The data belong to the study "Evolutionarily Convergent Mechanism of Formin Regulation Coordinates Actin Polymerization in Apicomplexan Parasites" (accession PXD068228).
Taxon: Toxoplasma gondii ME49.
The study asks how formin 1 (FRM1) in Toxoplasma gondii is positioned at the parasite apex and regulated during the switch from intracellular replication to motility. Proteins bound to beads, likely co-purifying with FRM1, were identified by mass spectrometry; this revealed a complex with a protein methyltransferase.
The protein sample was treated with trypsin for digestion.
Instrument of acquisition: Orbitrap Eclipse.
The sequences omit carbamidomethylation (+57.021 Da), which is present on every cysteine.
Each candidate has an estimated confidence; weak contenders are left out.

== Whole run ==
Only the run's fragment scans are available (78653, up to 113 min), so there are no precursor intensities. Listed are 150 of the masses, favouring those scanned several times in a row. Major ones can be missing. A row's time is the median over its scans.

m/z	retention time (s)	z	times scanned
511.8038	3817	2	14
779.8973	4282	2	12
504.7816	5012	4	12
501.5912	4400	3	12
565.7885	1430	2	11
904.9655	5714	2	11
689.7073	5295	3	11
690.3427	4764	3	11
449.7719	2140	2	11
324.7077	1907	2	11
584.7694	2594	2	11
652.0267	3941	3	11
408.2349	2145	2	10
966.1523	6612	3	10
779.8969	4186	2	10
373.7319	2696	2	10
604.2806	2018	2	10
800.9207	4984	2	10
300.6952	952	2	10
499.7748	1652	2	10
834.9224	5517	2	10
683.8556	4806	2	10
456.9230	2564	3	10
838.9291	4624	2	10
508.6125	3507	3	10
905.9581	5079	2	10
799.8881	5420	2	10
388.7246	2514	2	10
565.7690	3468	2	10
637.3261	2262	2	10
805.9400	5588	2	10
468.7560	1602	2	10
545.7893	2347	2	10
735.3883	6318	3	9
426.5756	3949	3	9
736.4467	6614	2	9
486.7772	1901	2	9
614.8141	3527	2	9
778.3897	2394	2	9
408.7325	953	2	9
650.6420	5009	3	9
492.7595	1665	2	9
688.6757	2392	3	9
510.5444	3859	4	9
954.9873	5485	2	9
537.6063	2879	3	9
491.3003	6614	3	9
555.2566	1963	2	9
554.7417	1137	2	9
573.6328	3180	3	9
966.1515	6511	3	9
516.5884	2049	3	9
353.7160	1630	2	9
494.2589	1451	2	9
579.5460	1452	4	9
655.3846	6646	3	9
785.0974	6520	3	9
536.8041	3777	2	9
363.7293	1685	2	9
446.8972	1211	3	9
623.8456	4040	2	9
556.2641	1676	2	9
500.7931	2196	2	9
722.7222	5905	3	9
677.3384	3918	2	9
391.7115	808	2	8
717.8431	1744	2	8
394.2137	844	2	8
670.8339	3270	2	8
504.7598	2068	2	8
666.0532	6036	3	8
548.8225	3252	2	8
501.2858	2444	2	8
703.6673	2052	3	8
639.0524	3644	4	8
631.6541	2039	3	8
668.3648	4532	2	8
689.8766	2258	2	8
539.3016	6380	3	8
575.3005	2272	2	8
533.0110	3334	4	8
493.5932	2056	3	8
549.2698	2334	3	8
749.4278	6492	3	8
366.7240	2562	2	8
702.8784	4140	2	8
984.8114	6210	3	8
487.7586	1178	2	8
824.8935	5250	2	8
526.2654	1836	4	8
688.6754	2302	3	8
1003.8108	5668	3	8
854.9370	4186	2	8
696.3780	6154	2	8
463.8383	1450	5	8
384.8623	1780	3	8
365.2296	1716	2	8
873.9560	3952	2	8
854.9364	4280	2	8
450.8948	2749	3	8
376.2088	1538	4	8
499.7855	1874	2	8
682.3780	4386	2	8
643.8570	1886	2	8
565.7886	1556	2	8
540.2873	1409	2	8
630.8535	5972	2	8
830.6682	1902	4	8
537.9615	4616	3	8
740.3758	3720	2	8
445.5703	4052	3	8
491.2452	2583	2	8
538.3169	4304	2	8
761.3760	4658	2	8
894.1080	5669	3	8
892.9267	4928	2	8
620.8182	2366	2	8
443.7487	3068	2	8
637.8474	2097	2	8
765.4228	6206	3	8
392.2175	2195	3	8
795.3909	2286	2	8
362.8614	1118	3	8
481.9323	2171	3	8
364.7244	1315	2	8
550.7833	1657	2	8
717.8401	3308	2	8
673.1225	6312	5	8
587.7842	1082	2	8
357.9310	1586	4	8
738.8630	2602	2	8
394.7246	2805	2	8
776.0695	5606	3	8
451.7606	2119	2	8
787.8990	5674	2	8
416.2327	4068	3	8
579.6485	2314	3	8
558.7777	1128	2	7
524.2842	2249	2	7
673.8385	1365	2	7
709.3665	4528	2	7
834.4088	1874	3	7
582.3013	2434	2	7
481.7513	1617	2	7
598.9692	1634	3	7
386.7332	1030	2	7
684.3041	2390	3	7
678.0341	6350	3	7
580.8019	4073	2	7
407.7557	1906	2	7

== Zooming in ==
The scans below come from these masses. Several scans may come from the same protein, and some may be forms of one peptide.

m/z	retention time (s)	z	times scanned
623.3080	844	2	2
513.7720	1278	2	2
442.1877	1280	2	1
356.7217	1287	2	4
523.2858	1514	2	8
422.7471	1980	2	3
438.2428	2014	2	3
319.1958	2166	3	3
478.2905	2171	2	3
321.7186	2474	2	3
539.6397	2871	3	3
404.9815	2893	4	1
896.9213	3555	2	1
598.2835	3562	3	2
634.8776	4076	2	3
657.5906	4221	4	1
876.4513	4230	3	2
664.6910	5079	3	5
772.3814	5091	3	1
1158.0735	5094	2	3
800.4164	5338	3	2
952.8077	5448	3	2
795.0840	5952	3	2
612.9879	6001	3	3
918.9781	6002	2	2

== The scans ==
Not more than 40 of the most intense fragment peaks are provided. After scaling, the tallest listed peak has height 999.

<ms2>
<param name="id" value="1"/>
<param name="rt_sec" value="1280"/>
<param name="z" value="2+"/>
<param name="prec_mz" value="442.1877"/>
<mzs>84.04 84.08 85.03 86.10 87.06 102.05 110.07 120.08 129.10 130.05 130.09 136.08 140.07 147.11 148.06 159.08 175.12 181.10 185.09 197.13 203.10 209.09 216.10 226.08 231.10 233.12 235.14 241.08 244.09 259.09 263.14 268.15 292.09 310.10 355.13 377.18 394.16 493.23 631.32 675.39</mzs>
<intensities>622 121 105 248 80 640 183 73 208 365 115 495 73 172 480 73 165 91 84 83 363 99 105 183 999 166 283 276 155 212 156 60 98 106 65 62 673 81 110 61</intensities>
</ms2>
Sequence: TEYVNEE
Reliability: fairly confident, 95%
From: Ribosomal protein RPL31 (RPL31, A0A125YYY3)
Fragment ions: 148.06 -> y1, 231.10 -> b2, 394.16 -> b3, 493.23 -> b4, 130.05 -> y1-18, 259.09 -> y2-18, 203.10 -> a2, 216.10 -> int(NE-28), 226.08 -> int(NE-18), 235.14 -> int(YV-28), 244.09 -> int(NE), 263.14 -> int(YV), 377.18 -> int(YVN), 84.04 -> immonium E-18, 87.06 -> immonium N, 102.05 -> immonium E, 136.08 -> immonium Y

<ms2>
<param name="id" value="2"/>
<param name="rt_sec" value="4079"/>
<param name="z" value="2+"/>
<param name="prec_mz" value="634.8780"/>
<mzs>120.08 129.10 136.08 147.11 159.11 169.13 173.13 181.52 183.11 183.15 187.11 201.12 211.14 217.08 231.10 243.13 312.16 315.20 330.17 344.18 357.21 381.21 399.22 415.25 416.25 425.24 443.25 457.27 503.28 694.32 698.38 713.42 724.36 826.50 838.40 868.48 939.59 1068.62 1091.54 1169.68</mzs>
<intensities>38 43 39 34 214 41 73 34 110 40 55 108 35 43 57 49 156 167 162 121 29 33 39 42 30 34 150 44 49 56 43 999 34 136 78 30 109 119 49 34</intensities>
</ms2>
Sequence: VTELIPLSTPAK
Reliability: confident, 99%
From: Transmembrane protein (TGME49_258462, S8F3Y2)
Fragment ions: 147.11 -> y1, 315.20 -> y3, 416.25 -> y4, 503.28 -> y5, 713.42 -> y7, 357.21 -> y7^2, 826.50 -> y8, 939.59 -> y9, 1068.62 -> y10, 1169.68 -> y11, 201.12 -> b2, 330.17 -> b3, 443.25 -> b4, 129.10 -> y1-18, 399.22 -> y4-17, 183.11 -> b2-18, 312.16 -> b3-18, 425.24 -> b4-18, 173.13 -> a2, 415.25 -> a4, 183.15 -> int(IP-28), 211.14 -> int(IP), 231.10 -> int(TE), 243.13 -> int(EL), 344.18 -> int(TEL), 457.27 -> int(TELI)

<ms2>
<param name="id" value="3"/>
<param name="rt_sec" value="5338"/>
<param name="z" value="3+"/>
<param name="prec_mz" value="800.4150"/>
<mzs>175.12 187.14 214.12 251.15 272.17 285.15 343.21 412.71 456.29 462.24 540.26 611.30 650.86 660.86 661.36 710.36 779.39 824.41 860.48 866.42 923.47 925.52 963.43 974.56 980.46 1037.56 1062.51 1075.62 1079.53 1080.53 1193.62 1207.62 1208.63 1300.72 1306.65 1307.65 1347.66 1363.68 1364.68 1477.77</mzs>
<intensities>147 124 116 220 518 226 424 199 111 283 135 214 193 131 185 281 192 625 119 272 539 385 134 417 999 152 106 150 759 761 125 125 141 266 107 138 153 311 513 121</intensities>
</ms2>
Sequence: LHM(ox)AAAVNVIGNLVNSCYLAPR
Reliability: confident, 99%
From: TMEM205-like domain-containing protein (TGME49_209720, A0A125YSM4)
Fragment ions: 175.12 -> y1, 272.17 -> y2, 343.21 -> y3, 456.29 -> y4, 779.39 -> y6, 866.42 -> y7, 980.46 -> y8, 1079.53 -> y9, 1306.65 -> y11, 1363.68 -> y12, 251.15 -> b2, 540.26 -> b5, 611.30 -> b6, 710.36 -> b7, 824.41 -> b8, 412.71 -> b8^2, 923.47 -> b9, 462.24 -> b9^2, 1207.62 -> b12, 660.86 -> b13^2, 963.43 -> y8-17, 214.12 -> int(VN), 285.15 -> int(AVN), 661.36 -> b13^2 isotope, 1080.53 -> y9 isotope, 1208.63 -> b12 isotope, 1307.65 -> y11 isotope, 1364.68 -> y12 isotope

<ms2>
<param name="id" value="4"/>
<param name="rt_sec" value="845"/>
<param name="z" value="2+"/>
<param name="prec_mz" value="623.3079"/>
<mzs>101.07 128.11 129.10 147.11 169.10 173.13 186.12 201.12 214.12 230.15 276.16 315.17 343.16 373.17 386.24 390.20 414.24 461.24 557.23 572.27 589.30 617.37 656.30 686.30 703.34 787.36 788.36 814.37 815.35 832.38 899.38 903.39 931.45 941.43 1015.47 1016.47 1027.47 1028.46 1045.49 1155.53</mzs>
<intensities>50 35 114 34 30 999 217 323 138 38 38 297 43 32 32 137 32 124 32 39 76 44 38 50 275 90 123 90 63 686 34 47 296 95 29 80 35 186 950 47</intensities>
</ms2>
Sequence: TVNVENQANEK
Reliability: confident, 99%
From: Transmembrane protein (TGME49_258462, S8F3Y2)
Fragment ions: 147.11 -> y1, 276.16 -> y2, 390.20 -> y3, 461.24 -> y4, 589.30 -> y5, 703.34 -> y6, 832.38 -> y7, 931.45 -> y8, 1045.49 -> y9, 201.12 -> b2, 315.17 -> b3, 414.24 -> b4, 129.10 -> y1-18, 373.17 -> y3-17, 572.27 -> y5-17, 814.37 -> y7-18, 815.35 -> y7-17, 1027.47 -> y9-18, 1028.46 -> y9-17, 173.13 -> a2, 386.24 -> a4, 186.12 -> int(VN-28), 214.12 -> int(VN), 343.16 -> int(NVE), 101.07 -> immonium Q

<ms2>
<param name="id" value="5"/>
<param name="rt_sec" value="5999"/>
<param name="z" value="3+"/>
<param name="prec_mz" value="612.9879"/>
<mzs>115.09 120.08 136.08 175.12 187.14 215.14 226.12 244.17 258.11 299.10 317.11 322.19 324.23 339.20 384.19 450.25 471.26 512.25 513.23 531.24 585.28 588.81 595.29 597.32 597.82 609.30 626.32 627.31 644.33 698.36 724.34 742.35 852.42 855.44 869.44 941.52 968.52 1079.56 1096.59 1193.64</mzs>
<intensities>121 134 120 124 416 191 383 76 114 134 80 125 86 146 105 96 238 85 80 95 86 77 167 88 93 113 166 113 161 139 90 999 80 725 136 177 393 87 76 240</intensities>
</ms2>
Sequence: TLDNSLPQLLEYQFR
Reliability: confident, 99%
From: Transmembrane protein (TGME49_258462, S8F3Y2)
Fragment ions: 175.12 -> y1, 322.19 -> y2, 450.25 -> y3, 742.35 -> y5, 855.44 -> y6, 968.52 -> y7, 1096.59 -> y8, 1193.64 -> y9, 597.32 -> y9^2, 215.14 -> b2, 531.24 -> b5, 644.33 -> b6, 869.44 -> b8, 1079.56 -> y8-17, 588.81 -> y9-17^2, 513.23 -> b5-18, 626.32 -> b6-18, 852.42 -> b8-17, 187.14 -> a2, 226.12 -> int(PQ), 299.10 -> int(DNS-18), 317.11 -> int(DNS), 339.20 -> int(LPQ), 120.08 -> immonium F, 136.08 -> immonium Y, 597.82 -> y9^2 isotope

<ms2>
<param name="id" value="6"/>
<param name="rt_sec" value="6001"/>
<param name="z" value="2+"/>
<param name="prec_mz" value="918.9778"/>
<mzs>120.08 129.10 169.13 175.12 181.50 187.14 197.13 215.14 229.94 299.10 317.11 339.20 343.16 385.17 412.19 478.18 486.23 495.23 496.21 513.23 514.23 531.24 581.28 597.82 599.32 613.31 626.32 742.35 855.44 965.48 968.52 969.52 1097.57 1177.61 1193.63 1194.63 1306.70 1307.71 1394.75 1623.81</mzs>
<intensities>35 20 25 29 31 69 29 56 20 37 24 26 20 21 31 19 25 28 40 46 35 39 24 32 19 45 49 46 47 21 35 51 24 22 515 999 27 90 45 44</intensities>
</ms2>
Same neutral mass as scan 5, in a different charge state and at about the same time. Recurring here: that scan's b2, b5, y1, y5, y6, y7 and y9.
Sequence: TLDNSLPQLLEYQFR
Reliability: confident, 99%
From: Transmembrane protein (TGME49_258462, S8F3Y2)
Fragment ions: 175.12 -> y1, 613.31 -> y4, 742.35 -> y5, 855.44 -> y6, 968.52 -> y7, 1193.63 -> y9, 215.14 -> b2, 531.24 -> b5, 197.13 -> b2-18, 513.23 -> b5-18, 626.32 -> b6-18, 187.14 -> a2, 299.10 -> int(DNS-18), 317.11 -> int(DNS), 339.20 -> int(LPQ), 343.16 -> int(LDN), 120.08 -> immonium F

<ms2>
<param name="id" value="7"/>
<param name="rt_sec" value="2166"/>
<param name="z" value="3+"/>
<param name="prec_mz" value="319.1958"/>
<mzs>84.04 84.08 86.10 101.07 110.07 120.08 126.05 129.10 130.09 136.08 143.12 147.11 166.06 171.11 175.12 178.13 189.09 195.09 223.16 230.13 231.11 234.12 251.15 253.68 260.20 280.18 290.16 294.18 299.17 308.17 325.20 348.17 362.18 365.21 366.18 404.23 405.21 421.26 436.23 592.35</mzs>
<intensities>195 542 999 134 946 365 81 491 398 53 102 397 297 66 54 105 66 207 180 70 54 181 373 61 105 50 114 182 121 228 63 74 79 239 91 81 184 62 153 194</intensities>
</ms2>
Sequence: LIHGIQFK
Reliability: confident, 99%
From: Ribosomal protein RPL31 (RPL31, A0A125YYY3)
Fragment ions: 147.11 -> y1, 294.18 -> y2, 592.35 -> y5, 365.21 -> y6^2, 421.26 -> b4, 129.10 -> y1-18, 130.09 -> y1-17, 404.23 -> y3-18, 405.21 -> y3-17, 143.12 -> int(GI-28), 171.11 -> int(GI), 195.09 -> int(HG), 223.16 -> int(IH-28), 251.15 -> int(IH), 299.17 -> int(GIQ), 308.17 -> int(IHG), 436.23 -> int(HGIQ), 84.04 -> immonium Q-17, 84.08 -> immonium K-17, 86.10 -> immonium L/I, 101.07 -> immonium Q, 110.07 -> immonium H, 120.08 -> immonium F

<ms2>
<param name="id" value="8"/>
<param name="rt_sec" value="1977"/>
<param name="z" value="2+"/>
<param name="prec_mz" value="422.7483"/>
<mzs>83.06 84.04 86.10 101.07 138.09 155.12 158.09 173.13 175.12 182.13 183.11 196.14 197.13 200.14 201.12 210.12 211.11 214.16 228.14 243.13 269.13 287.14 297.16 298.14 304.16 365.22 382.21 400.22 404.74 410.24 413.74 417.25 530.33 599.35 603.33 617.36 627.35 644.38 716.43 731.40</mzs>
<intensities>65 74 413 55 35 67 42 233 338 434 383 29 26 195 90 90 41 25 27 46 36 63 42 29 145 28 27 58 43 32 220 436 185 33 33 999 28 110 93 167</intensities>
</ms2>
Sequence: QVSLLER
Reliability: confident, 99%
From: TMEM205-like domain-containing protein (TGME49_209720, A0A125YSM4)
Fragment ions: 175.12 -> y1, 304.16 -> y2, 417.25 -> y3, 530.33 -> y4, 617.36 -> y5, 716.43 -> y6, 228.14 -> b2, 158.09 -> y1-17, 287.14 -> y2-17, 400.22 -> y3-17, 599.35 -> y5-18, 210.12 -> b2-18, 211.11 -> b2-17, 297.16 -> b3-18, 298.14 -> b3-17, 410.24 -> b4-18, 101.07 -> a1, 200.14 -> a2, 413.74 -> prec-18^2, 173.13 -> int(SL-28), 183.11 -> int(SL-18), 201.12 -> int(SL), 243.13 -> int(LE), 84.04 -> immonium E-18, 86.10 -> immonium L/I

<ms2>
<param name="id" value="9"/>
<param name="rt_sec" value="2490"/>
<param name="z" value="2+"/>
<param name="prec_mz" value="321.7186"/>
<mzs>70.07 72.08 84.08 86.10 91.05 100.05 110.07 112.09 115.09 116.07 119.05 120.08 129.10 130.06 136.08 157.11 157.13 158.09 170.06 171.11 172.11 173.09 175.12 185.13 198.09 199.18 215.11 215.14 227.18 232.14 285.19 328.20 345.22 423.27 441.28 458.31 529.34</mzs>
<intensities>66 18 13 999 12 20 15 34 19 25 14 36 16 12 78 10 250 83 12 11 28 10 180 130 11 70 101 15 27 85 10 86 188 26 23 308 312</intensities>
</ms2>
Sequence: not identified

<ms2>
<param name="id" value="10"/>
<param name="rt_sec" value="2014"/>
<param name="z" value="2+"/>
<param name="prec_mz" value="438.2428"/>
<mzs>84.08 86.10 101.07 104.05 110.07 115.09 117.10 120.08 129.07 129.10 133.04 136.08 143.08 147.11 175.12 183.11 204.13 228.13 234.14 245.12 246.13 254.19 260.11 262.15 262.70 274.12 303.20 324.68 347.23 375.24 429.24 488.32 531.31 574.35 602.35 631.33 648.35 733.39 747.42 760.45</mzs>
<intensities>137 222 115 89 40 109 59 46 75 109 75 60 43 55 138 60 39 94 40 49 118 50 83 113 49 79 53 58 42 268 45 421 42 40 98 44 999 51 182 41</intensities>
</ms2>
Sequence: GAVCILSR
Reliability: confident, 99%
From: Transmembrane protein (TGME49_258462, S8F3Y2)
Fragment ions: 175.12 -> y1, 262.15 -> y2, 375.24 -> y3, 488.32 -> y4, 648.35 -> y5, 324.68 -> y5^2, 747.42 -> y6, 129.07 -> b2, 228.13 -> b3, 245.12 -> y2-17, 631.33 -> y5-17, 101.07 -> a2, 429.24 -> prec-18^2, 246.13 -> int(CI-28), 260.11 -> int(VC), 274.12 -> int(CI), 86.10 -> immonium L/I, 133.04 -> immonium C(cam)

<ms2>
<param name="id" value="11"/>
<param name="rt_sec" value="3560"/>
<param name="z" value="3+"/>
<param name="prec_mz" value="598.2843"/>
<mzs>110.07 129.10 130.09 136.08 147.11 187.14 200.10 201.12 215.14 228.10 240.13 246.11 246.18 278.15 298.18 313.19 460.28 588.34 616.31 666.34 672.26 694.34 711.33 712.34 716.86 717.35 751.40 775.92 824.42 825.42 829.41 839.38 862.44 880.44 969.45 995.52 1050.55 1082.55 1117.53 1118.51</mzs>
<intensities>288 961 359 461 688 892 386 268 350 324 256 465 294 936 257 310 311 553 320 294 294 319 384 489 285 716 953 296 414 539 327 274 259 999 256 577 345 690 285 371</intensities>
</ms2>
Sequence: GGDGDQAAAGLEYQDVVK
Reliability: fairly confident, 90%
From: TMEM205-like domain-containing protein (TGME49_209720, A0A125YSM4)
Fragment ions: 147.11 -> y1, 246.18 -> y2, 460.28 -> y4, 588.34 -> y5, 751.40 -> y6, 880.44 -> y7, 1050.55 -> y9, 672.26 -> b8, 129.10 -> y1-18, 130.09 -> y1-17, 862.44 -> y7-18, 200.10 -> int(AAG), 313.19 -> int(AAGL), 136.08 -> immonium Y

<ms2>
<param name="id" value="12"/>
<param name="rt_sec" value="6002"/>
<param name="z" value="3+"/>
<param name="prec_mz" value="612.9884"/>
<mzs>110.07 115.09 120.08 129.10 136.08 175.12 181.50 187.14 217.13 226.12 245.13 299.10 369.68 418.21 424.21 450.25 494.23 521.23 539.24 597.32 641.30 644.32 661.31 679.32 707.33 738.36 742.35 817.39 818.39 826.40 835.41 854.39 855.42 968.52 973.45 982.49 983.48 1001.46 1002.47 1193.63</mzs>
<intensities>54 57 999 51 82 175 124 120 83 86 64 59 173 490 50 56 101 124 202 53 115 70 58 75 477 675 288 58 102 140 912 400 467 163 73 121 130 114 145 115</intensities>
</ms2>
The same precursor as scan 5 and at about the same time. Recurring here: that scan's b6, y1, y3, y5, y7, y9 and y9^2.
Sequence: TLDNSLPQLLEYQFR
Reliability: fairly confident, 90%
From: Transmembrane protein (TGME49_258462, S8F3Y2)
Fragment ions: 175.12 -> y1, 450.25 -> y3, 742.35 -> y5, 968.52 -> y7, 1193.63 -> y9, 597.32 -> y9^2, 644.32 -> b6, 187.14 -> a2, 120.08 -> immonium F, 136.08 -> immonium Y
Likely co-fragmented peptide: HAGWSPAFFPPFFGDR/3 at m/z 612.63, with 494.23 -> y4, 539.24 -> b5, 641.30 -> y5, 707.33 -> b7, 738.36 -> y6, 835.41 -> y7, 854.39 -> b8, 1001.46 -> b9

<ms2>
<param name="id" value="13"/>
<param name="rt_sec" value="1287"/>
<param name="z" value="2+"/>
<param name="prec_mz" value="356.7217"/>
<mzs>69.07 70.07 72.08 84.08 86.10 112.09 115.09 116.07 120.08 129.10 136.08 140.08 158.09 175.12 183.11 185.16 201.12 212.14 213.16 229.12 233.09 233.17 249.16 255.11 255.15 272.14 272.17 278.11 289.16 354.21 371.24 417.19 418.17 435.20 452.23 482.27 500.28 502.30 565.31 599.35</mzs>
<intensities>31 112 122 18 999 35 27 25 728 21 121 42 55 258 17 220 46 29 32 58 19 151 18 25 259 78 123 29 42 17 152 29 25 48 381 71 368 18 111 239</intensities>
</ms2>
Sequence: LPLGNAK
Reliability: fairly confident, 85%
From: Uncharacterized protein (TGRH88_044120, A0A7J6K1R0)
Fragment ions: 502.30 -> y5, 599.35 -> y6, 129.10 -> y1-18, 201.12 -> y2-17, 70.07 -> immonium P, 84.08 -> immonium K-17, 86.10 -> immonium L/I

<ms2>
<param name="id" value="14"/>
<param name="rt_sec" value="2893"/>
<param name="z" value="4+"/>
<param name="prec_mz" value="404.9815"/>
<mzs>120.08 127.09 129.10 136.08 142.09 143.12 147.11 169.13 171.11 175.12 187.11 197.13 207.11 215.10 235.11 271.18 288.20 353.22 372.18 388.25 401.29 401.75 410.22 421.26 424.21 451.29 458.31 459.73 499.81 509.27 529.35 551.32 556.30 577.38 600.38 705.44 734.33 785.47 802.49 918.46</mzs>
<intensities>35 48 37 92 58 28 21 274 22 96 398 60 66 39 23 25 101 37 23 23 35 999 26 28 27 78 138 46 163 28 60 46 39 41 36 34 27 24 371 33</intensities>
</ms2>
Sequence: AYQPHHLAVAAGLLR
Reliability: confident, 99%
From: Transmembrane protein (TGME49_258462, S8F3Y2)
Fragment ions: 175.12 -> y1, 288.20 -> y2, 401.29 -> y3, 458.31 -> y4, 529.35 -> y5, 600.38 -> y6, 235.11 -> b2, 734.33 -> b6, 424.21 -> b7^2, 918.46 -> b8, 459.73 -> b8^2, 509.27 -> b9^2, 271.18 -> y2-17, 207.11 -> a2, 372.18 -> int(PHH), 421.26 -> int(HLAV), 556.30 -> int(PHHLA), 136.08 -> immonium Y

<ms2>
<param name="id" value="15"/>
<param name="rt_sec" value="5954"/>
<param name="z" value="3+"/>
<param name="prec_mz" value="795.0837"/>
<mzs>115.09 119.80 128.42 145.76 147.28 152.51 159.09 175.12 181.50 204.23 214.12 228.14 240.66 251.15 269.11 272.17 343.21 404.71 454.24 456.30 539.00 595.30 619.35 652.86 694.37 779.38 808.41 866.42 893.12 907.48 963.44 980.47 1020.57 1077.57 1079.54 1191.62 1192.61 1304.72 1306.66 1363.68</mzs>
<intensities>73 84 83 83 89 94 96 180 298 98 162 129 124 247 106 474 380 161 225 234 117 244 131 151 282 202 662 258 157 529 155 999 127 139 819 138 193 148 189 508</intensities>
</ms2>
Compared with scan 3, the neutral mass is about 15.99 Da lighter. Shared peaks include scan 3's y3, y4, y6, y7, y8, y9, y11 and y12. Moved by the same mass, divided by the ion's charge: scan 3's b6 to 595.30, b7 to 694.37, b8 to 808.41, b8^2 to 404.71, b9 to 907.48.
Sequence: LHMAAAVNVIGNLVNSCYLAPR
Reliability: confident, 99%
From: TMEM205-like domain-containing protein (TGME49_209720, A0A125YSM4)
Fragment ions: 175.12 -> y1, 272.17 -> y2, 343.21 -> y3, 456.30 -> y4, 619.35 -> y5, 779.38 -> y6, 866.42 -> y7, 980.47 -> y8, 1079.54 -> y9, 1192.61 -> y10, 1306.66 -> y11, 1363.68 -> y12, 251.15 -> b2, 595.30 -> b6, 694.37 -> b7, 808.41 -> b8, 404.71 -> b8^2, 907.48 -> b9, 454.24 -> b9^2, 1020.57 -> b10, 1077.57 -> b11, 1191.62 -> b12, 1304.72 -> b13, 652.86 -> b13^2, 963.44 -> y8-17, 214.12 -> int(VN), 228.14 -> int(NL), 269.11 -> int(HM)

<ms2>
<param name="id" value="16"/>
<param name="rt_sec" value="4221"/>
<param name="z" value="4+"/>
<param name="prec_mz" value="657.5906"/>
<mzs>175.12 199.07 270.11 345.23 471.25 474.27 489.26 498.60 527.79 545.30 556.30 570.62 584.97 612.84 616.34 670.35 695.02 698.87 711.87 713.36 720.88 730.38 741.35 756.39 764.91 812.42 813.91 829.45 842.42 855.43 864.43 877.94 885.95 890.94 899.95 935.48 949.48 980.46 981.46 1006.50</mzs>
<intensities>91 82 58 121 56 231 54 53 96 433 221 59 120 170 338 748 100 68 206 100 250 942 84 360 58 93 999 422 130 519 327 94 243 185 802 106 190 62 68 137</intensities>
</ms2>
Sequence: RRELEEQLGIDTADTAVNAAEVAR
Reliability: confident, 99%
From: TMEM205-like domain-containing protein (TGME49_209720, A0A125YSM4)
Fragment ions: 175.12 -> y1, 345.23 -> y3, 474.27 -> y4, 545.30 -> y5, 616.34 -> y6, 730.38 -> y7, 829.45 -> y8, 471.25 -> b7^2, 527.79 -> b8^2, 556.30 -> b9^2, 612.84 -> b10^2, 670.35 -> b11^2, 720.88 -> b12^2, 756.39 -> b13^2, 813.91 -> b14^2, 864.43 -> b15^2, 899.95 -> b16^2, 949.48 -> b17^2, 1006.50 -> b18^2, 695.02 -> b19^3, 713.36 -> y7-17, 812.42 -> y8-17, 711.87 -> b12-18^2, 855.43 -> b15-18^2, 890.94 -> b16-18^2

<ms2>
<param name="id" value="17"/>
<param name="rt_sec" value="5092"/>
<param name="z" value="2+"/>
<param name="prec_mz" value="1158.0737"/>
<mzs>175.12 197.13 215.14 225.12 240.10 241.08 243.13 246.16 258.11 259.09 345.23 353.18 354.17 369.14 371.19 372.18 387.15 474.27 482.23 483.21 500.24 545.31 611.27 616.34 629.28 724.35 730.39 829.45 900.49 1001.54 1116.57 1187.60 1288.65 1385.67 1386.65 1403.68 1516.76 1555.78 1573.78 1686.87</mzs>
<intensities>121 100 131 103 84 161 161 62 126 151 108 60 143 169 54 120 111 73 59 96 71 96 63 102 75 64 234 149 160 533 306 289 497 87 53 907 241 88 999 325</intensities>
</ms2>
Compared with scan 16, the neutral mass is about 312.20 Da lighter. The peaks in common include that scan's y1, y3, y4, y5, y6, y7 and y8.
Sequence: ELEEQLGIDTADTAVNAAEVAR
Reliability: confident, 98%
From: TMEM205-like domain-containing protein (TGME49_209720, A0A125YSM4)
Fragment ions: 175.12 -> y1, 246.16 -> y2, 345.23 -> y3, 474.27 -> y4, 545.31 -> y5, 616.34 -> y6, 730.39 -> y7, 829.45 -> y8, 900.49 -> y9, 1001.54 -> y10, 1116.57 -> y11, 1187.60 -> y12, 1288.65 -> y13, 1403.68 -> y14, 1516.76 -> y15, 1573.78 -> y16, 1686.87 -> y17, 243.13 -> b2, 372.18 -> b3, 629.28 -> b5, 1385.67 -> y14-18, 1386.65 -> y14-17, 1555.78 -> y16-18, 225.12 -> b2-18, 354.17 -> b3-18, 483.21 -> b4-18, 611.27 -> b5-18, 724.35 -> b6-18, 215.14 -> a2, 240.10 -> int(EQ-18), 241.08 -> int(EE-18), 258.11 -> int(EQ), 259.09 -> int(EE), 353.18 -> int(EQL-18), 369.14 -> int(EEQ-18), 371.19 -> int(EQL), 387.15 -> int(EEQ), 500.24 -> int(LEEQ)

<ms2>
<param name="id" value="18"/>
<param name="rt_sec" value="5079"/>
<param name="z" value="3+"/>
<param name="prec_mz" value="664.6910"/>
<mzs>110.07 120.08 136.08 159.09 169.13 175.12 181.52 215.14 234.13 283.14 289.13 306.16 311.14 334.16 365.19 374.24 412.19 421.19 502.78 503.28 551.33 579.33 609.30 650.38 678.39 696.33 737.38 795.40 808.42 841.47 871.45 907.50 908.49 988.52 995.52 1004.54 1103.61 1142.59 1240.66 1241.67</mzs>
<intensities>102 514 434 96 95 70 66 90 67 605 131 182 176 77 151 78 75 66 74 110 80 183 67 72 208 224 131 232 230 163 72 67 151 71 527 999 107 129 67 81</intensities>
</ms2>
Sequence: FYTLVQHVPVASFENLK
Reliability: confident, 99%
From: Ribosomal protein RPL31 (RPL31, A0A125YYY3)
Fragment ions: 374.24 -> y3, 503.28 -> y4, 737.38 -> y6, 808.42 -> y7, 907.50 -> y8, 1004.54 -> y9, 502.78 -> y9^2, 1103.61 -> y10, 1240.66 -> y11, 841.47 -> y15^2, 311.14 -> b2, 412.19 -> b3, 988.52 -> b8, 871.45 -> b7-18, 283.14 -> a2, 215.14 -> int(TL), 365.19 -> int(VQH), 110.07 -> immonium H, 120.08 -> immonium F, 136.08 -> immonium Y, 1241.67 -> y11 isotope

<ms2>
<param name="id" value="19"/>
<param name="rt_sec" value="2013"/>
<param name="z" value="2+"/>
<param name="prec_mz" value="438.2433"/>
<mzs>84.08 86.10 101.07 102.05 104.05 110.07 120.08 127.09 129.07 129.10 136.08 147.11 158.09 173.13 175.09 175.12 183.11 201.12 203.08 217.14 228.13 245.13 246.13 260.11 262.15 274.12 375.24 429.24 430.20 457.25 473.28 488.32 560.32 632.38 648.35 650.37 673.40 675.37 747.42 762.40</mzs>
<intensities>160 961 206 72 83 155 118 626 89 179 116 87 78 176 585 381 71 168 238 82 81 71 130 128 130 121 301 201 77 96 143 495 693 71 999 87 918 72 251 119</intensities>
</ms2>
The same precursor as scan 10 and at about the same time. Recurring here: scan 10's b2, b3, y1, y2, y3, y4, y5 and y6.
Sequence: GAVCILSR
Reliability: confident, 99%
From: Transmembrane protein (TGME49_258462, S8F3Y2)
Fragment ions: 175.12 -> y1, 262.15 -> y2, 375.24 -> y3, 488.32 -> y4, 648.35 -> y5, 747.42 -> y6, 129.07 -> b2, 228.13 -> b3, 158.09 -> y1-17, 245.13 -> y2-17, 101.07 -> a2, 429.24 -> prec-18^2, 173.13 -> int(LS-28), 183.11 -> int(LS-18), 201.12 -> int(LS), 246.13 -> int(CI-28), 260.11 -> int(VC), 274.12 -> int(CI), 86.10 -> immonium L/I

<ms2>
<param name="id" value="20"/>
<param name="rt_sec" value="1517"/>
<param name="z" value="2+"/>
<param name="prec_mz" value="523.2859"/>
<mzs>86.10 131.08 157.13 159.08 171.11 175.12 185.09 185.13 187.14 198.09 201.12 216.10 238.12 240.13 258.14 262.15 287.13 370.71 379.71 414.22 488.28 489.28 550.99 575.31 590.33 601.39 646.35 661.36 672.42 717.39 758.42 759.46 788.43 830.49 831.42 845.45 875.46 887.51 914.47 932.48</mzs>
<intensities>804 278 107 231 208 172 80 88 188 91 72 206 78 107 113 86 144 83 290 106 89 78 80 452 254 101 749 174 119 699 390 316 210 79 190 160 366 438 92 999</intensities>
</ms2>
Sequence: IGSAAASAIER
Reliability: confident, 99%
From: Transmembrane protein (TGME49_258462, S8F3Y2)
Fragment ions: 175.12 -> y1, 488.28 -> y4, 575.31 -> y5, 646.35 -> y6, 717.39 -> y7, 788.43 -> y8, 875.46 -> y9, 932.48 -> y10, 171.11 -> b2, 258.14 -> b3, 287.13 -> y2-17, 914.47 -> y10-18, 240.13 -> b3-18, 131.08 -> int(SA-28), 157.13 -> int(AI-28), 159.08 -> int(SA), 185.13 -> int(AI), 198.09 -> int(GSA-18), 216.10 -> int(GSA), 86.10 -> immonium L/I
Likely co-fragmented peptide: LSSPATLNSR/2 at m/z 523.29, with 201.12 -> b2, 262.15 -> y2, 489.28 -> y4, 590.33 -> y5, 661.36 -> y6, 845.45 -> y8

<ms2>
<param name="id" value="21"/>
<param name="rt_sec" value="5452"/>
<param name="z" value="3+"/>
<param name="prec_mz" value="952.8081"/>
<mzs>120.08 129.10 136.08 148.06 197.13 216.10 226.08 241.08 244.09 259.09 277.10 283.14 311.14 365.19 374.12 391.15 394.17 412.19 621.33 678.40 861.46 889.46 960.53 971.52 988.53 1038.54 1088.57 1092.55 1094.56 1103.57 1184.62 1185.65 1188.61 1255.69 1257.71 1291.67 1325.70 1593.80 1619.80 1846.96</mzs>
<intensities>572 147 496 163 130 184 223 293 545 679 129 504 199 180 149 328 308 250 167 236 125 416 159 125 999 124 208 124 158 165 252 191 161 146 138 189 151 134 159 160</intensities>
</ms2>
Against scan 18, this peptide measures about 864.35 Da heavier. The peaks in common include scan 18's b2, b3 and b8.
Sequence: FYTLVQHVPVASFENLKTEYVNEE
Reliability: fairly confident, 90%
From: Ribosomal protein RPL31 (RPL31, A0A125YYY3)
Fragment ions: 148.06 -> y1, 277.10 -> y2, 391.15 -> y3, 311.14 -> b2, 412.19 -> b3, 889.46 -> b7, 988.53 -> b8, 1255.69 -> b11, 259.09 -> y2-18, 374.12 -> y3-17, 394.17 -> b3-18, 1325.70 -> b12-17, 283.14 -> a2, 861.46 -> a7, 960.53 -> a8, 197.13 -> int(VP), 216.10 -> int(EN-28), 226.08 -> int(EN-18), 244.09 -> int(EN), 365.19 -> int(VQH), 120.08 -> immonium F, 136.08 -> immonium Y

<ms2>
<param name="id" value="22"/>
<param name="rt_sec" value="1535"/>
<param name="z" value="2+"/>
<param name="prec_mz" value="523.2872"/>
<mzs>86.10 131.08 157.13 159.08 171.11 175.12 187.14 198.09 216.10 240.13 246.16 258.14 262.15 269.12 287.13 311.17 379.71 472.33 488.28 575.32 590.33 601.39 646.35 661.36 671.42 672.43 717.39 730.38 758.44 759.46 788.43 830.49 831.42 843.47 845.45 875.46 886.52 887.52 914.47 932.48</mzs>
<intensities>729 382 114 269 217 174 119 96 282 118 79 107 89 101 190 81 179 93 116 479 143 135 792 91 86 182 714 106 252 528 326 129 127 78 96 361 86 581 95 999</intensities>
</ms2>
Same precursor as scan 20 and at about the same time. Recurring here: that scan's y1, y4, y5, y6, y7, y8, y9 and y10.
Sequence: IGSAAASAIER
Reliability: confident, 99%
From: Transmembrane protein (TGME49_258462, S8F3Y2)
Fragment ions: 175.12 -> y1, 488.28 -> y4, 575.32 -> y5, 646.35 -> y6, 717.39 -> y7, 788.43 -> y8, 875.46 -> y9, 932.48 -> y10, 171.11 -> b2, 258.14 -> b3, 287.13 -> y2-17, 914.47 -> y10-18, 240.13 -> b3-18, 311.17 -> b4-18, 131.08 -> int(SA-28), 159.08 -> int(SA), 198.09 -> int(GSA-18), 216.10 -> int(GSA), 86.10 -> immonium L/I

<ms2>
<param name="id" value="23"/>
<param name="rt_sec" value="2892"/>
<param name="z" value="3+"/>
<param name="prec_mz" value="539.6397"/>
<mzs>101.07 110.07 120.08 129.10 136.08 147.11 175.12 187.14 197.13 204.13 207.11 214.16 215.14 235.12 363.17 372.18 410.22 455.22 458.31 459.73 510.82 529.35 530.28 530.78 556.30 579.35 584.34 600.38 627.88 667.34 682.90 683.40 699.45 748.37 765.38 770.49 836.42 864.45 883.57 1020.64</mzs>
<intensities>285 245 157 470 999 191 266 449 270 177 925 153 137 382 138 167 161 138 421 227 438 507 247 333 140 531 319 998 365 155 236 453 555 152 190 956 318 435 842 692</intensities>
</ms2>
The same neutral mass as scan 14, in a different charge state and at about the same time. Recurring here: scan 14's b8^2, y1, y4, y5 and y6.
Sequence: AYQPHHLAVAAGLLR
Reliability: confident, 99%
From: Transmembrane protein (TGME49_258462, S8F3Y2)
Fragment ions: 175.12 -> y1, 458.31 -> y4, 529.35 -> y5, 600.38 -> y6, 699.45 -> y7, 770.49 -> y8, 883.57 -> y9, 1020.64 -> y10, 510.82 -> y10^2, 579.35 -> y11^2, 627.88 -> y12^2, 363.17 -> b3, 459.73 -> b8^2, 683.40 -> y13-17^2, 207.11 -> a2, 372.18 -> int(PHH), 556.30 -> int(PHHLA), 101.07 -> immonium Q, 110.07 -> immonium H, 136.08 -> immonium Y

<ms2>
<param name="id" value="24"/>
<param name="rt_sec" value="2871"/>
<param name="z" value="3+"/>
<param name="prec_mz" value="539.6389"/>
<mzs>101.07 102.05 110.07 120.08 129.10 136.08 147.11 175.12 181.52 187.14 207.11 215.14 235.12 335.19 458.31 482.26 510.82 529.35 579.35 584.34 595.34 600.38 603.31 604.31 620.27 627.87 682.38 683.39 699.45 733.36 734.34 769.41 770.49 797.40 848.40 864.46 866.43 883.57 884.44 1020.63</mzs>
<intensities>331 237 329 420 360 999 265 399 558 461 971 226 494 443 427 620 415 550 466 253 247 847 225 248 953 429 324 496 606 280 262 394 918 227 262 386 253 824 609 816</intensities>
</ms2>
The same neutral mass as scan 14, at another charge and at about the same time. Recurring here: scan 14's b6, y1, y4, y5 and y6.
Sequence: AYQPHHLAVAAGLLR
Reliability: confident, 99%
From: Transmembrane protein (TGME49_258462, S8F3Y2)
Fragment ions: 175.12 -> y1, 458.31 -> y4, 529.35 -> y5, 600.38 -> y6, 699.45 -> y7, 770.49 -> y8, 883.57 -> y9, 1020.63 -> y10, 510.82 -> y10^2, 579.35 -> y11^2, 627.87 -> y12^2, 734.34 -> b6, 683.39 -> y13-17^2, 207.11 -> a2, 235.12 -> int(PH), 101.07 -> immonium Q, 110.07 -> immonium H, 136.08 -> immonium Y
Likely co-fragmented peptide: KTTCEIDSSLFTSK/3 at m/z 539.60, with 147.11 -> y1, 335.19 -> y3, 482.26 -> y4, 595.34 -> y5, 620.27 -> b5, 733.36 -> b6, 769.41 -> y7, 884.44 -> y8

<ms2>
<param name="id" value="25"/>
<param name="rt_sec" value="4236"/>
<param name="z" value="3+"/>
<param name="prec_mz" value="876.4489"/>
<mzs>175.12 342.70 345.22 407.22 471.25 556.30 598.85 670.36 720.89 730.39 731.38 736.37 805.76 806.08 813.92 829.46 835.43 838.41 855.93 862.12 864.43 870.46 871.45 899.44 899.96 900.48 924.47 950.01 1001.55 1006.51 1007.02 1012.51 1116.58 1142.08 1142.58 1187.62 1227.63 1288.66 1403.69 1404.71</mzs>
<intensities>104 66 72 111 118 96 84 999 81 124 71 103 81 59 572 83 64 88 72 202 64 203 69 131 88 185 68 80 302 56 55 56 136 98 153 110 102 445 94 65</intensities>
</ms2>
Same neutral mass as scan 16, in a different charge state and at about the same time. Recurring here: scan 16's b14^2, b15^2, b16^2, b18^2, y1, y3, y7 and y8.
Sequence: RRELEEQLGIDTADTAVNAAEVAR
Reliability: confident, 99%
From: TMEM205-like domain-containing protein (TGME49_209720, A0A125YSM4)
Fragment ions: 175.12 -> y1, 345.22 -> y3, 730.39 -> y7, 829.46 -> y8, 1001.55 -> y10, 1116.58 -> y11, 1187.62 -> y12, 1288.66 -> y13, 1403.69 -> y14, 342.70 -> b5^2, 407.22 -> b6^2, 471.25 -> b7^2, 556.30 -> b9^2, 670.36 -> b11^2, 720.89 -> b12^2, 813.92 -> b14^2, 864.43 -> b15^2, 899.96 -> b16^2, 1006.51 -> b18^2, 1142.08 -> b21^2, 835.43 -> y17-17^2, 899.44 -> y18-17^2, 1227.63 -> y23-17^2, 924.47 -> b7-17, 855.93 -> b15-17^2, 870.46 -> prec-18^3, 1142.58 -> b21^2 isotope

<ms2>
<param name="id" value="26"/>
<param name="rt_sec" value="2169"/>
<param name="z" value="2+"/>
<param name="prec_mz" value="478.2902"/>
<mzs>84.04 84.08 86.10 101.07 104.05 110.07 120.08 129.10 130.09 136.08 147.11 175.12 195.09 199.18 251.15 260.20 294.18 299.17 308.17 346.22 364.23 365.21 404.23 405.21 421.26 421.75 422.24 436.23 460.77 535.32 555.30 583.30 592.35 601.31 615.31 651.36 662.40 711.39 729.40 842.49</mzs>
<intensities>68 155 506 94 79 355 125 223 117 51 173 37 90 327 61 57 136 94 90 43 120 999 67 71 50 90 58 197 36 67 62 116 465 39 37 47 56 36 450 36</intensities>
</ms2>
Same neutral mass as scan 7, at another charge and at about the same time. Shared peaks include scan 7's b4, y1, y2, y5 and y6^2.
Sequence: LIHGIQFK
Reliability: confident, 99%
From: Ribosomal protein RPL31 (RPL31, A0A125YYY3)
Fragment ions: 147.11 -> y1, 294.18 -> y2, 422.24 -> y3, 535.32 -> y4, 592.35 -> y5, 729.40 -> y6, 365.21 -> y6^2, 842.49 -> y7, 421.75 -> y7^2, 364.23 -> b3, 421.26 -> b4, 662.40 -> b6, 129.10 -> y1-18, 130.09 -> y1-17, 404.23 -> y3-18, 405.21 -> y3-17, 346.22 -> b3-18, 199.18 -> a2, 195.09 -> int(HG), 251.15 -> int(IH), 299.17 -> int(GIQ), 308.17 -> int(IHG), 436.23 -> int(HGIQ), 84.04 -> immonium Q-17, 84.08 -> immonium K-17, 86.10 -> immonium L/I, 101.07 -> immonium Q, 110.07 -> immonium H, 120.08 -> immonium F

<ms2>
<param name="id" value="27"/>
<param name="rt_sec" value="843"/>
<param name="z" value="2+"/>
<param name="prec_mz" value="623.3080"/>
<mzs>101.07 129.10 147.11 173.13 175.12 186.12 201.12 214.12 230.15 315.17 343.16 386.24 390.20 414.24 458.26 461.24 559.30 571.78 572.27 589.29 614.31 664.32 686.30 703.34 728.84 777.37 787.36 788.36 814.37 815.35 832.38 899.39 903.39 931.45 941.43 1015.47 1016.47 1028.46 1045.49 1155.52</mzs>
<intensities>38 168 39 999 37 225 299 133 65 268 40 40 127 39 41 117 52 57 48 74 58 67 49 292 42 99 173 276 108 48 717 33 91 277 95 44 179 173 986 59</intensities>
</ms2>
Same precursor as scan 4 and at about the same time. Shared peaks include scan 4's y1, y3, y4, y5, y6, y7, y8 and y9.
Sequence: TVNVENQANEK
Reliability: confident, 99%
From: Transmembrane protein (TGME49_258462, S8F3Y2)
Fragment ions: 147.11 -> y1, 390.20 -> y3, 461.24 -> y4, 589.29 -> y5, 703.34 -> y6, 832.38 -> y7, 931.45 -> y8, 1045.49 -> y9, 201.12 -> b2, 315.17 -> b3, 414.24 -> b4, 129.10 -> y1-18, 572.27 -> y5-17, 686.30 -> y6-17, 814.37 -> y7-18, 815.35 -> y7-17, 1028.46 -> y9-17, 173.13 -> a2, 386.24 -> a4, 186.12 -> int(VN-28), 214.12 -> int(VN), 343.16 -> int(NVE), 101.07 -> immonium Q

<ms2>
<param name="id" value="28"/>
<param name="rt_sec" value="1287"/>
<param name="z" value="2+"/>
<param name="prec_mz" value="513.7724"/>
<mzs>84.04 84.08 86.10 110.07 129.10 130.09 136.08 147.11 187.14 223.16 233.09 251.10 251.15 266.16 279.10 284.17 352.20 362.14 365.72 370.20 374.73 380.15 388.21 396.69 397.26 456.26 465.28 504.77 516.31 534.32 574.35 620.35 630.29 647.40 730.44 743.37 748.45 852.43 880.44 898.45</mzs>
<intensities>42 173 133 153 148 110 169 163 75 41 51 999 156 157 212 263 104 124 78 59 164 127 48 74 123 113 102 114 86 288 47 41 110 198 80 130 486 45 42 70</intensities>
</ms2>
Sequence: DYTIHLHK
Reliability: confident, 99%
From: Ribosomal protein RPL31 (RPL31, A0A125YYY3)
Fragment ions: 147.11 -> y1, 284.17 -> y2, 397.26 -> y3, 534.32 -> y4, 647.40 -> y5, 748.45 -> y6, 374.73 -> y6^2, 456.26 -> y7^2, 279.10 -> b2, 380.15 -> b3, 630.29 -> b5, 743.37 -> b6, 880.44 -> b7, 129.10 -> y1-18, 130.09 -> y1-17, 266.16 -> y2-18, 516.31 -> y4-18, 730.44 -> y6-18, 365.72 -> y6-18^2, 362.14 -> b3-18, 251.10 -> a2, 504.77 -> prec-18^2, 223.16 -> int(IH-28), 251.15 -> int(IH), 352.20 -> int(TIH), 388.21 -> int(HLH), 465.28 -> int(TIHL), 84.08 -> immonium K-17, 86.10 -> immonium L/I, 110.07 -> immonium H, 136.08 -> immonium Y

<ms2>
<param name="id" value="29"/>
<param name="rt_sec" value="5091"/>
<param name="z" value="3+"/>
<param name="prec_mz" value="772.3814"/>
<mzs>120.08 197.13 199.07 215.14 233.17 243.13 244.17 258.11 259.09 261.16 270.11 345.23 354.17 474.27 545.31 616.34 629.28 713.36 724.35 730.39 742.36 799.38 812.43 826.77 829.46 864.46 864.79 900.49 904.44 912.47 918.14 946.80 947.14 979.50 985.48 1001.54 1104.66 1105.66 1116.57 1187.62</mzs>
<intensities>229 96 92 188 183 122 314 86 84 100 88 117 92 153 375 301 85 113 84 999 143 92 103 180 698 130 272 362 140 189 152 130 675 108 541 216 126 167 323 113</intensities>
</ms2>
Same neutral mass as scan 17, in a different charge state and at about the same time. Shared peaks include scan 17's y4, y5, y6, y7, y8, y9, y10 and y11.
Sequence: ELEEQLGIDTADTAVNAAEVAR
Reliability: confident, 99%
From: TMEM205-like domain-containing protein (TGME49_209720, A0A125YSM4)
Fragment ions: 345.23 -> y3, 474.27 -> y4, 545.31 -> y5, 616.34 -> y6, 730.39 -> y7, 829.46 -> y8, 900.49 -> y9, 1001.54 -> y10, 1116.57 -> y11, 243.13 -> b2, 629.28 -> b5, 742.36 -> b6, 799.38 -> b7, 912.47 -> b8, 713.36 -> y7-17, 812.43 -> y8-17, 354.17 -> b3-18, 724.35 -> b6-18, 215.14 -> a2, 258.11 -> int(EQ), 259.09 -> int(EE)

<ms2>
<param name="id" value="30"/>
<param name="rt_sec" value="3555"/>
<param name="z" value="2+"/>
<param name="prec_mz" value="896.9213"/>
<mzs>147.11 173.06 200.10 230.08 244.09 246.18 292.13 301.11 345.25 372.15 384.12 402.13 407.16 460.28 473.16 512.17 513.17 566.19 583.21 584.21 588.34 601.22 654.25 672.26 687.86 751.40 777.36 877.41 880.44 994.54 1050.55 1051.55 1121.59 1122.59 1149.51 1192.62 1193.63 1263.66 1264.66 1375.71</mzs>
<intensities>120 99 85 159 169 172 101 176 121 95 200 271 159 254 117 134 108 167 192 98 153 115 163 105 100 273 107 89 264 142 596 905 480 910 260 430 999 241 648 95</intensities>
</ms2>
The same neutral mass as scan 11, at another charge and at about the same time. Shared peaks include scan 11's b8, y1, y2, y4, y5, y6, y7 and y9.
Sequence: GGDGDQAAAGLEYQDVVK
Reliability: confident, 99%
From: TMEM205-like domain-containing protein (TGME49_209720, A0A125YSM4)
Fragment ions: 147.11 -> y1, 246.18 -> y2, 345.25 -> y3, 460.28 -> y4, 588.34 -> y5, 751.40 -> y6, 880.44 -> y7, 1050.55 -> y9, 1121.59 -> y10, 1192.62 -> y11, 1263.66 -> y12, 230.08 -> b3, 402.13 -> b5, 601.22 -> b7, 672.26 -> b8, 384.12 -> b5-18, 512.17 -> b6-18, 583.21 -> b7-18, 654.25 -> b8-18, 173.06 -> int(GD), 200.10 -> int(QA), 244.09 -> int(DQ), 292.13 -> int(YQ), 301.11 -> int(GDQ), 372.15 -> int(GDQA), 407.16 -> int(YQD)

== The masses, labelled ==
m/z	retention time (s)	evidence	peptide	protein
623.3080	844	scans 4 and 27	TVNVENQANEK	Transmembrane protein (S8F3Y2)
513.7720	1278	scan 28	DYTIHLHK	RPL31
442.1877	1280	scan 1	TEYVNEE	RPL31
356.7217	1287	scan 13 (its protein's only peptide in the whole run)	LPLGNAK	Uncharacterized protein (A0A7J6K1R0) (rests on one peptide)
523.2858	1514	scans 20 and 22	IGSAAASAIER	Transmembrane protein (S8F3Y2)
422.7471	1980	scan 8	QVSLLER	TMEM205-like domain-containing protein (A0A125YSM4)
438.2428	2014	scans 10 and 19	GAVCILSR	Transmembrane protein (S8F3Y2)
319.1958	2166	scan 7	LIHGIQFK	RPL31
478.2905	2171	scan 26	LIHGIQFK	RPL31
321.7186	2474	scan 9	unknown	-
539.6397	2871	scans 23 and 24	AYQPHHLAVAAGLLR	Transmembrane protein (S8F3Y2)
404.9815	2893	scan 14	AYQPHHLAVAAGLLR	Transmembrane protein (S8F3Y2)
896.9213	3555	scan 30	GGDGDQAAAGLEYQDVVK	TMEM205-like domain-containing protein (A0A125YSM4)
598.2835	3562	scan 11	GGDGDQAAAGLEYQDVVK	TMEM205-like domain-containing protein (A0A125YSM4)
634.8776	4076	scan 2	VTELIPLSTPAK	Transmembrane protein (S8F3Y2)
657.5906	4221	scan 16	RRELEEQLGIDTADTAVNAAEVAR	TMEM205-like domain-containing protein (A0A125YSM4)
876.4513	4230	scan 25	RRELEEQLGIDTADTAVNAAEVAR	TMEM205-like domain-containing protein (A0A125YSM4)
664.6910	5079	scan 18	FYTLVQHVPVASFENLK	RPL31
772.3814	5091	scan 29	ELEEQLGIDTADTAVNAAEVAR	TMEM205-like domain-containing protein (A0A125YSM4)
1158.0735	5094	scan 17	ELEEQLGIDTADTAVNAAEVAR	TMEM205-like domain-containing protein (A0A125YSM4)
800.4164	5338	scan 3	LHM(ox)AAAVNVIGNLVNSCYLAPR	TMEM205-like domain-containing protein (A0A125YSM4)
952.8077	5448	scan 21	FYTLVQHVPVASFENLKTEYVNEE	RPL31
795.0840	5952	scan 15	LHMAAAVNVIGNLVNSCYLAPR	TMEM205-like domain-containing protein (A0A125YSM4)
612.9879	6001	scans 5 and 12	TLDNSLPQLLEYQFR	Transmembrane protein (S8F3Y2)
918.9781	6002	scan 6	TLDNSLPQLLEYQFR	Transmembrane protein (S8F3Y2)

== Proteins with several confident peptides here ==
- Scans 1, 7, 18, 21, 26 and 28: 5 peptides of Ribosomal protein RPL31 (RPL31, A0A125YYY3). These scans cover residues 19-34 and 97-120 of its 120 residues.
- Scans 2, 4, 5, 6, 10, 12, 14, 19, 20, 22, 23, 24 and 27: 6 peptides of Transmembrane protein (TGME49_258462, S8F3Y2). These scans cover residues 32-43, 110-132, 201-215, 278-288 and 297-307 of its 326 residues.
- Scans 3, 8, 11, 15, 16, 17, 25, 29 and 30: 5 peptides of TMEM205-like domain-containing protein (TGME49_209720, A0A125YSM4). These scans cover residues 118-170 and 175-192 of its 218 residues.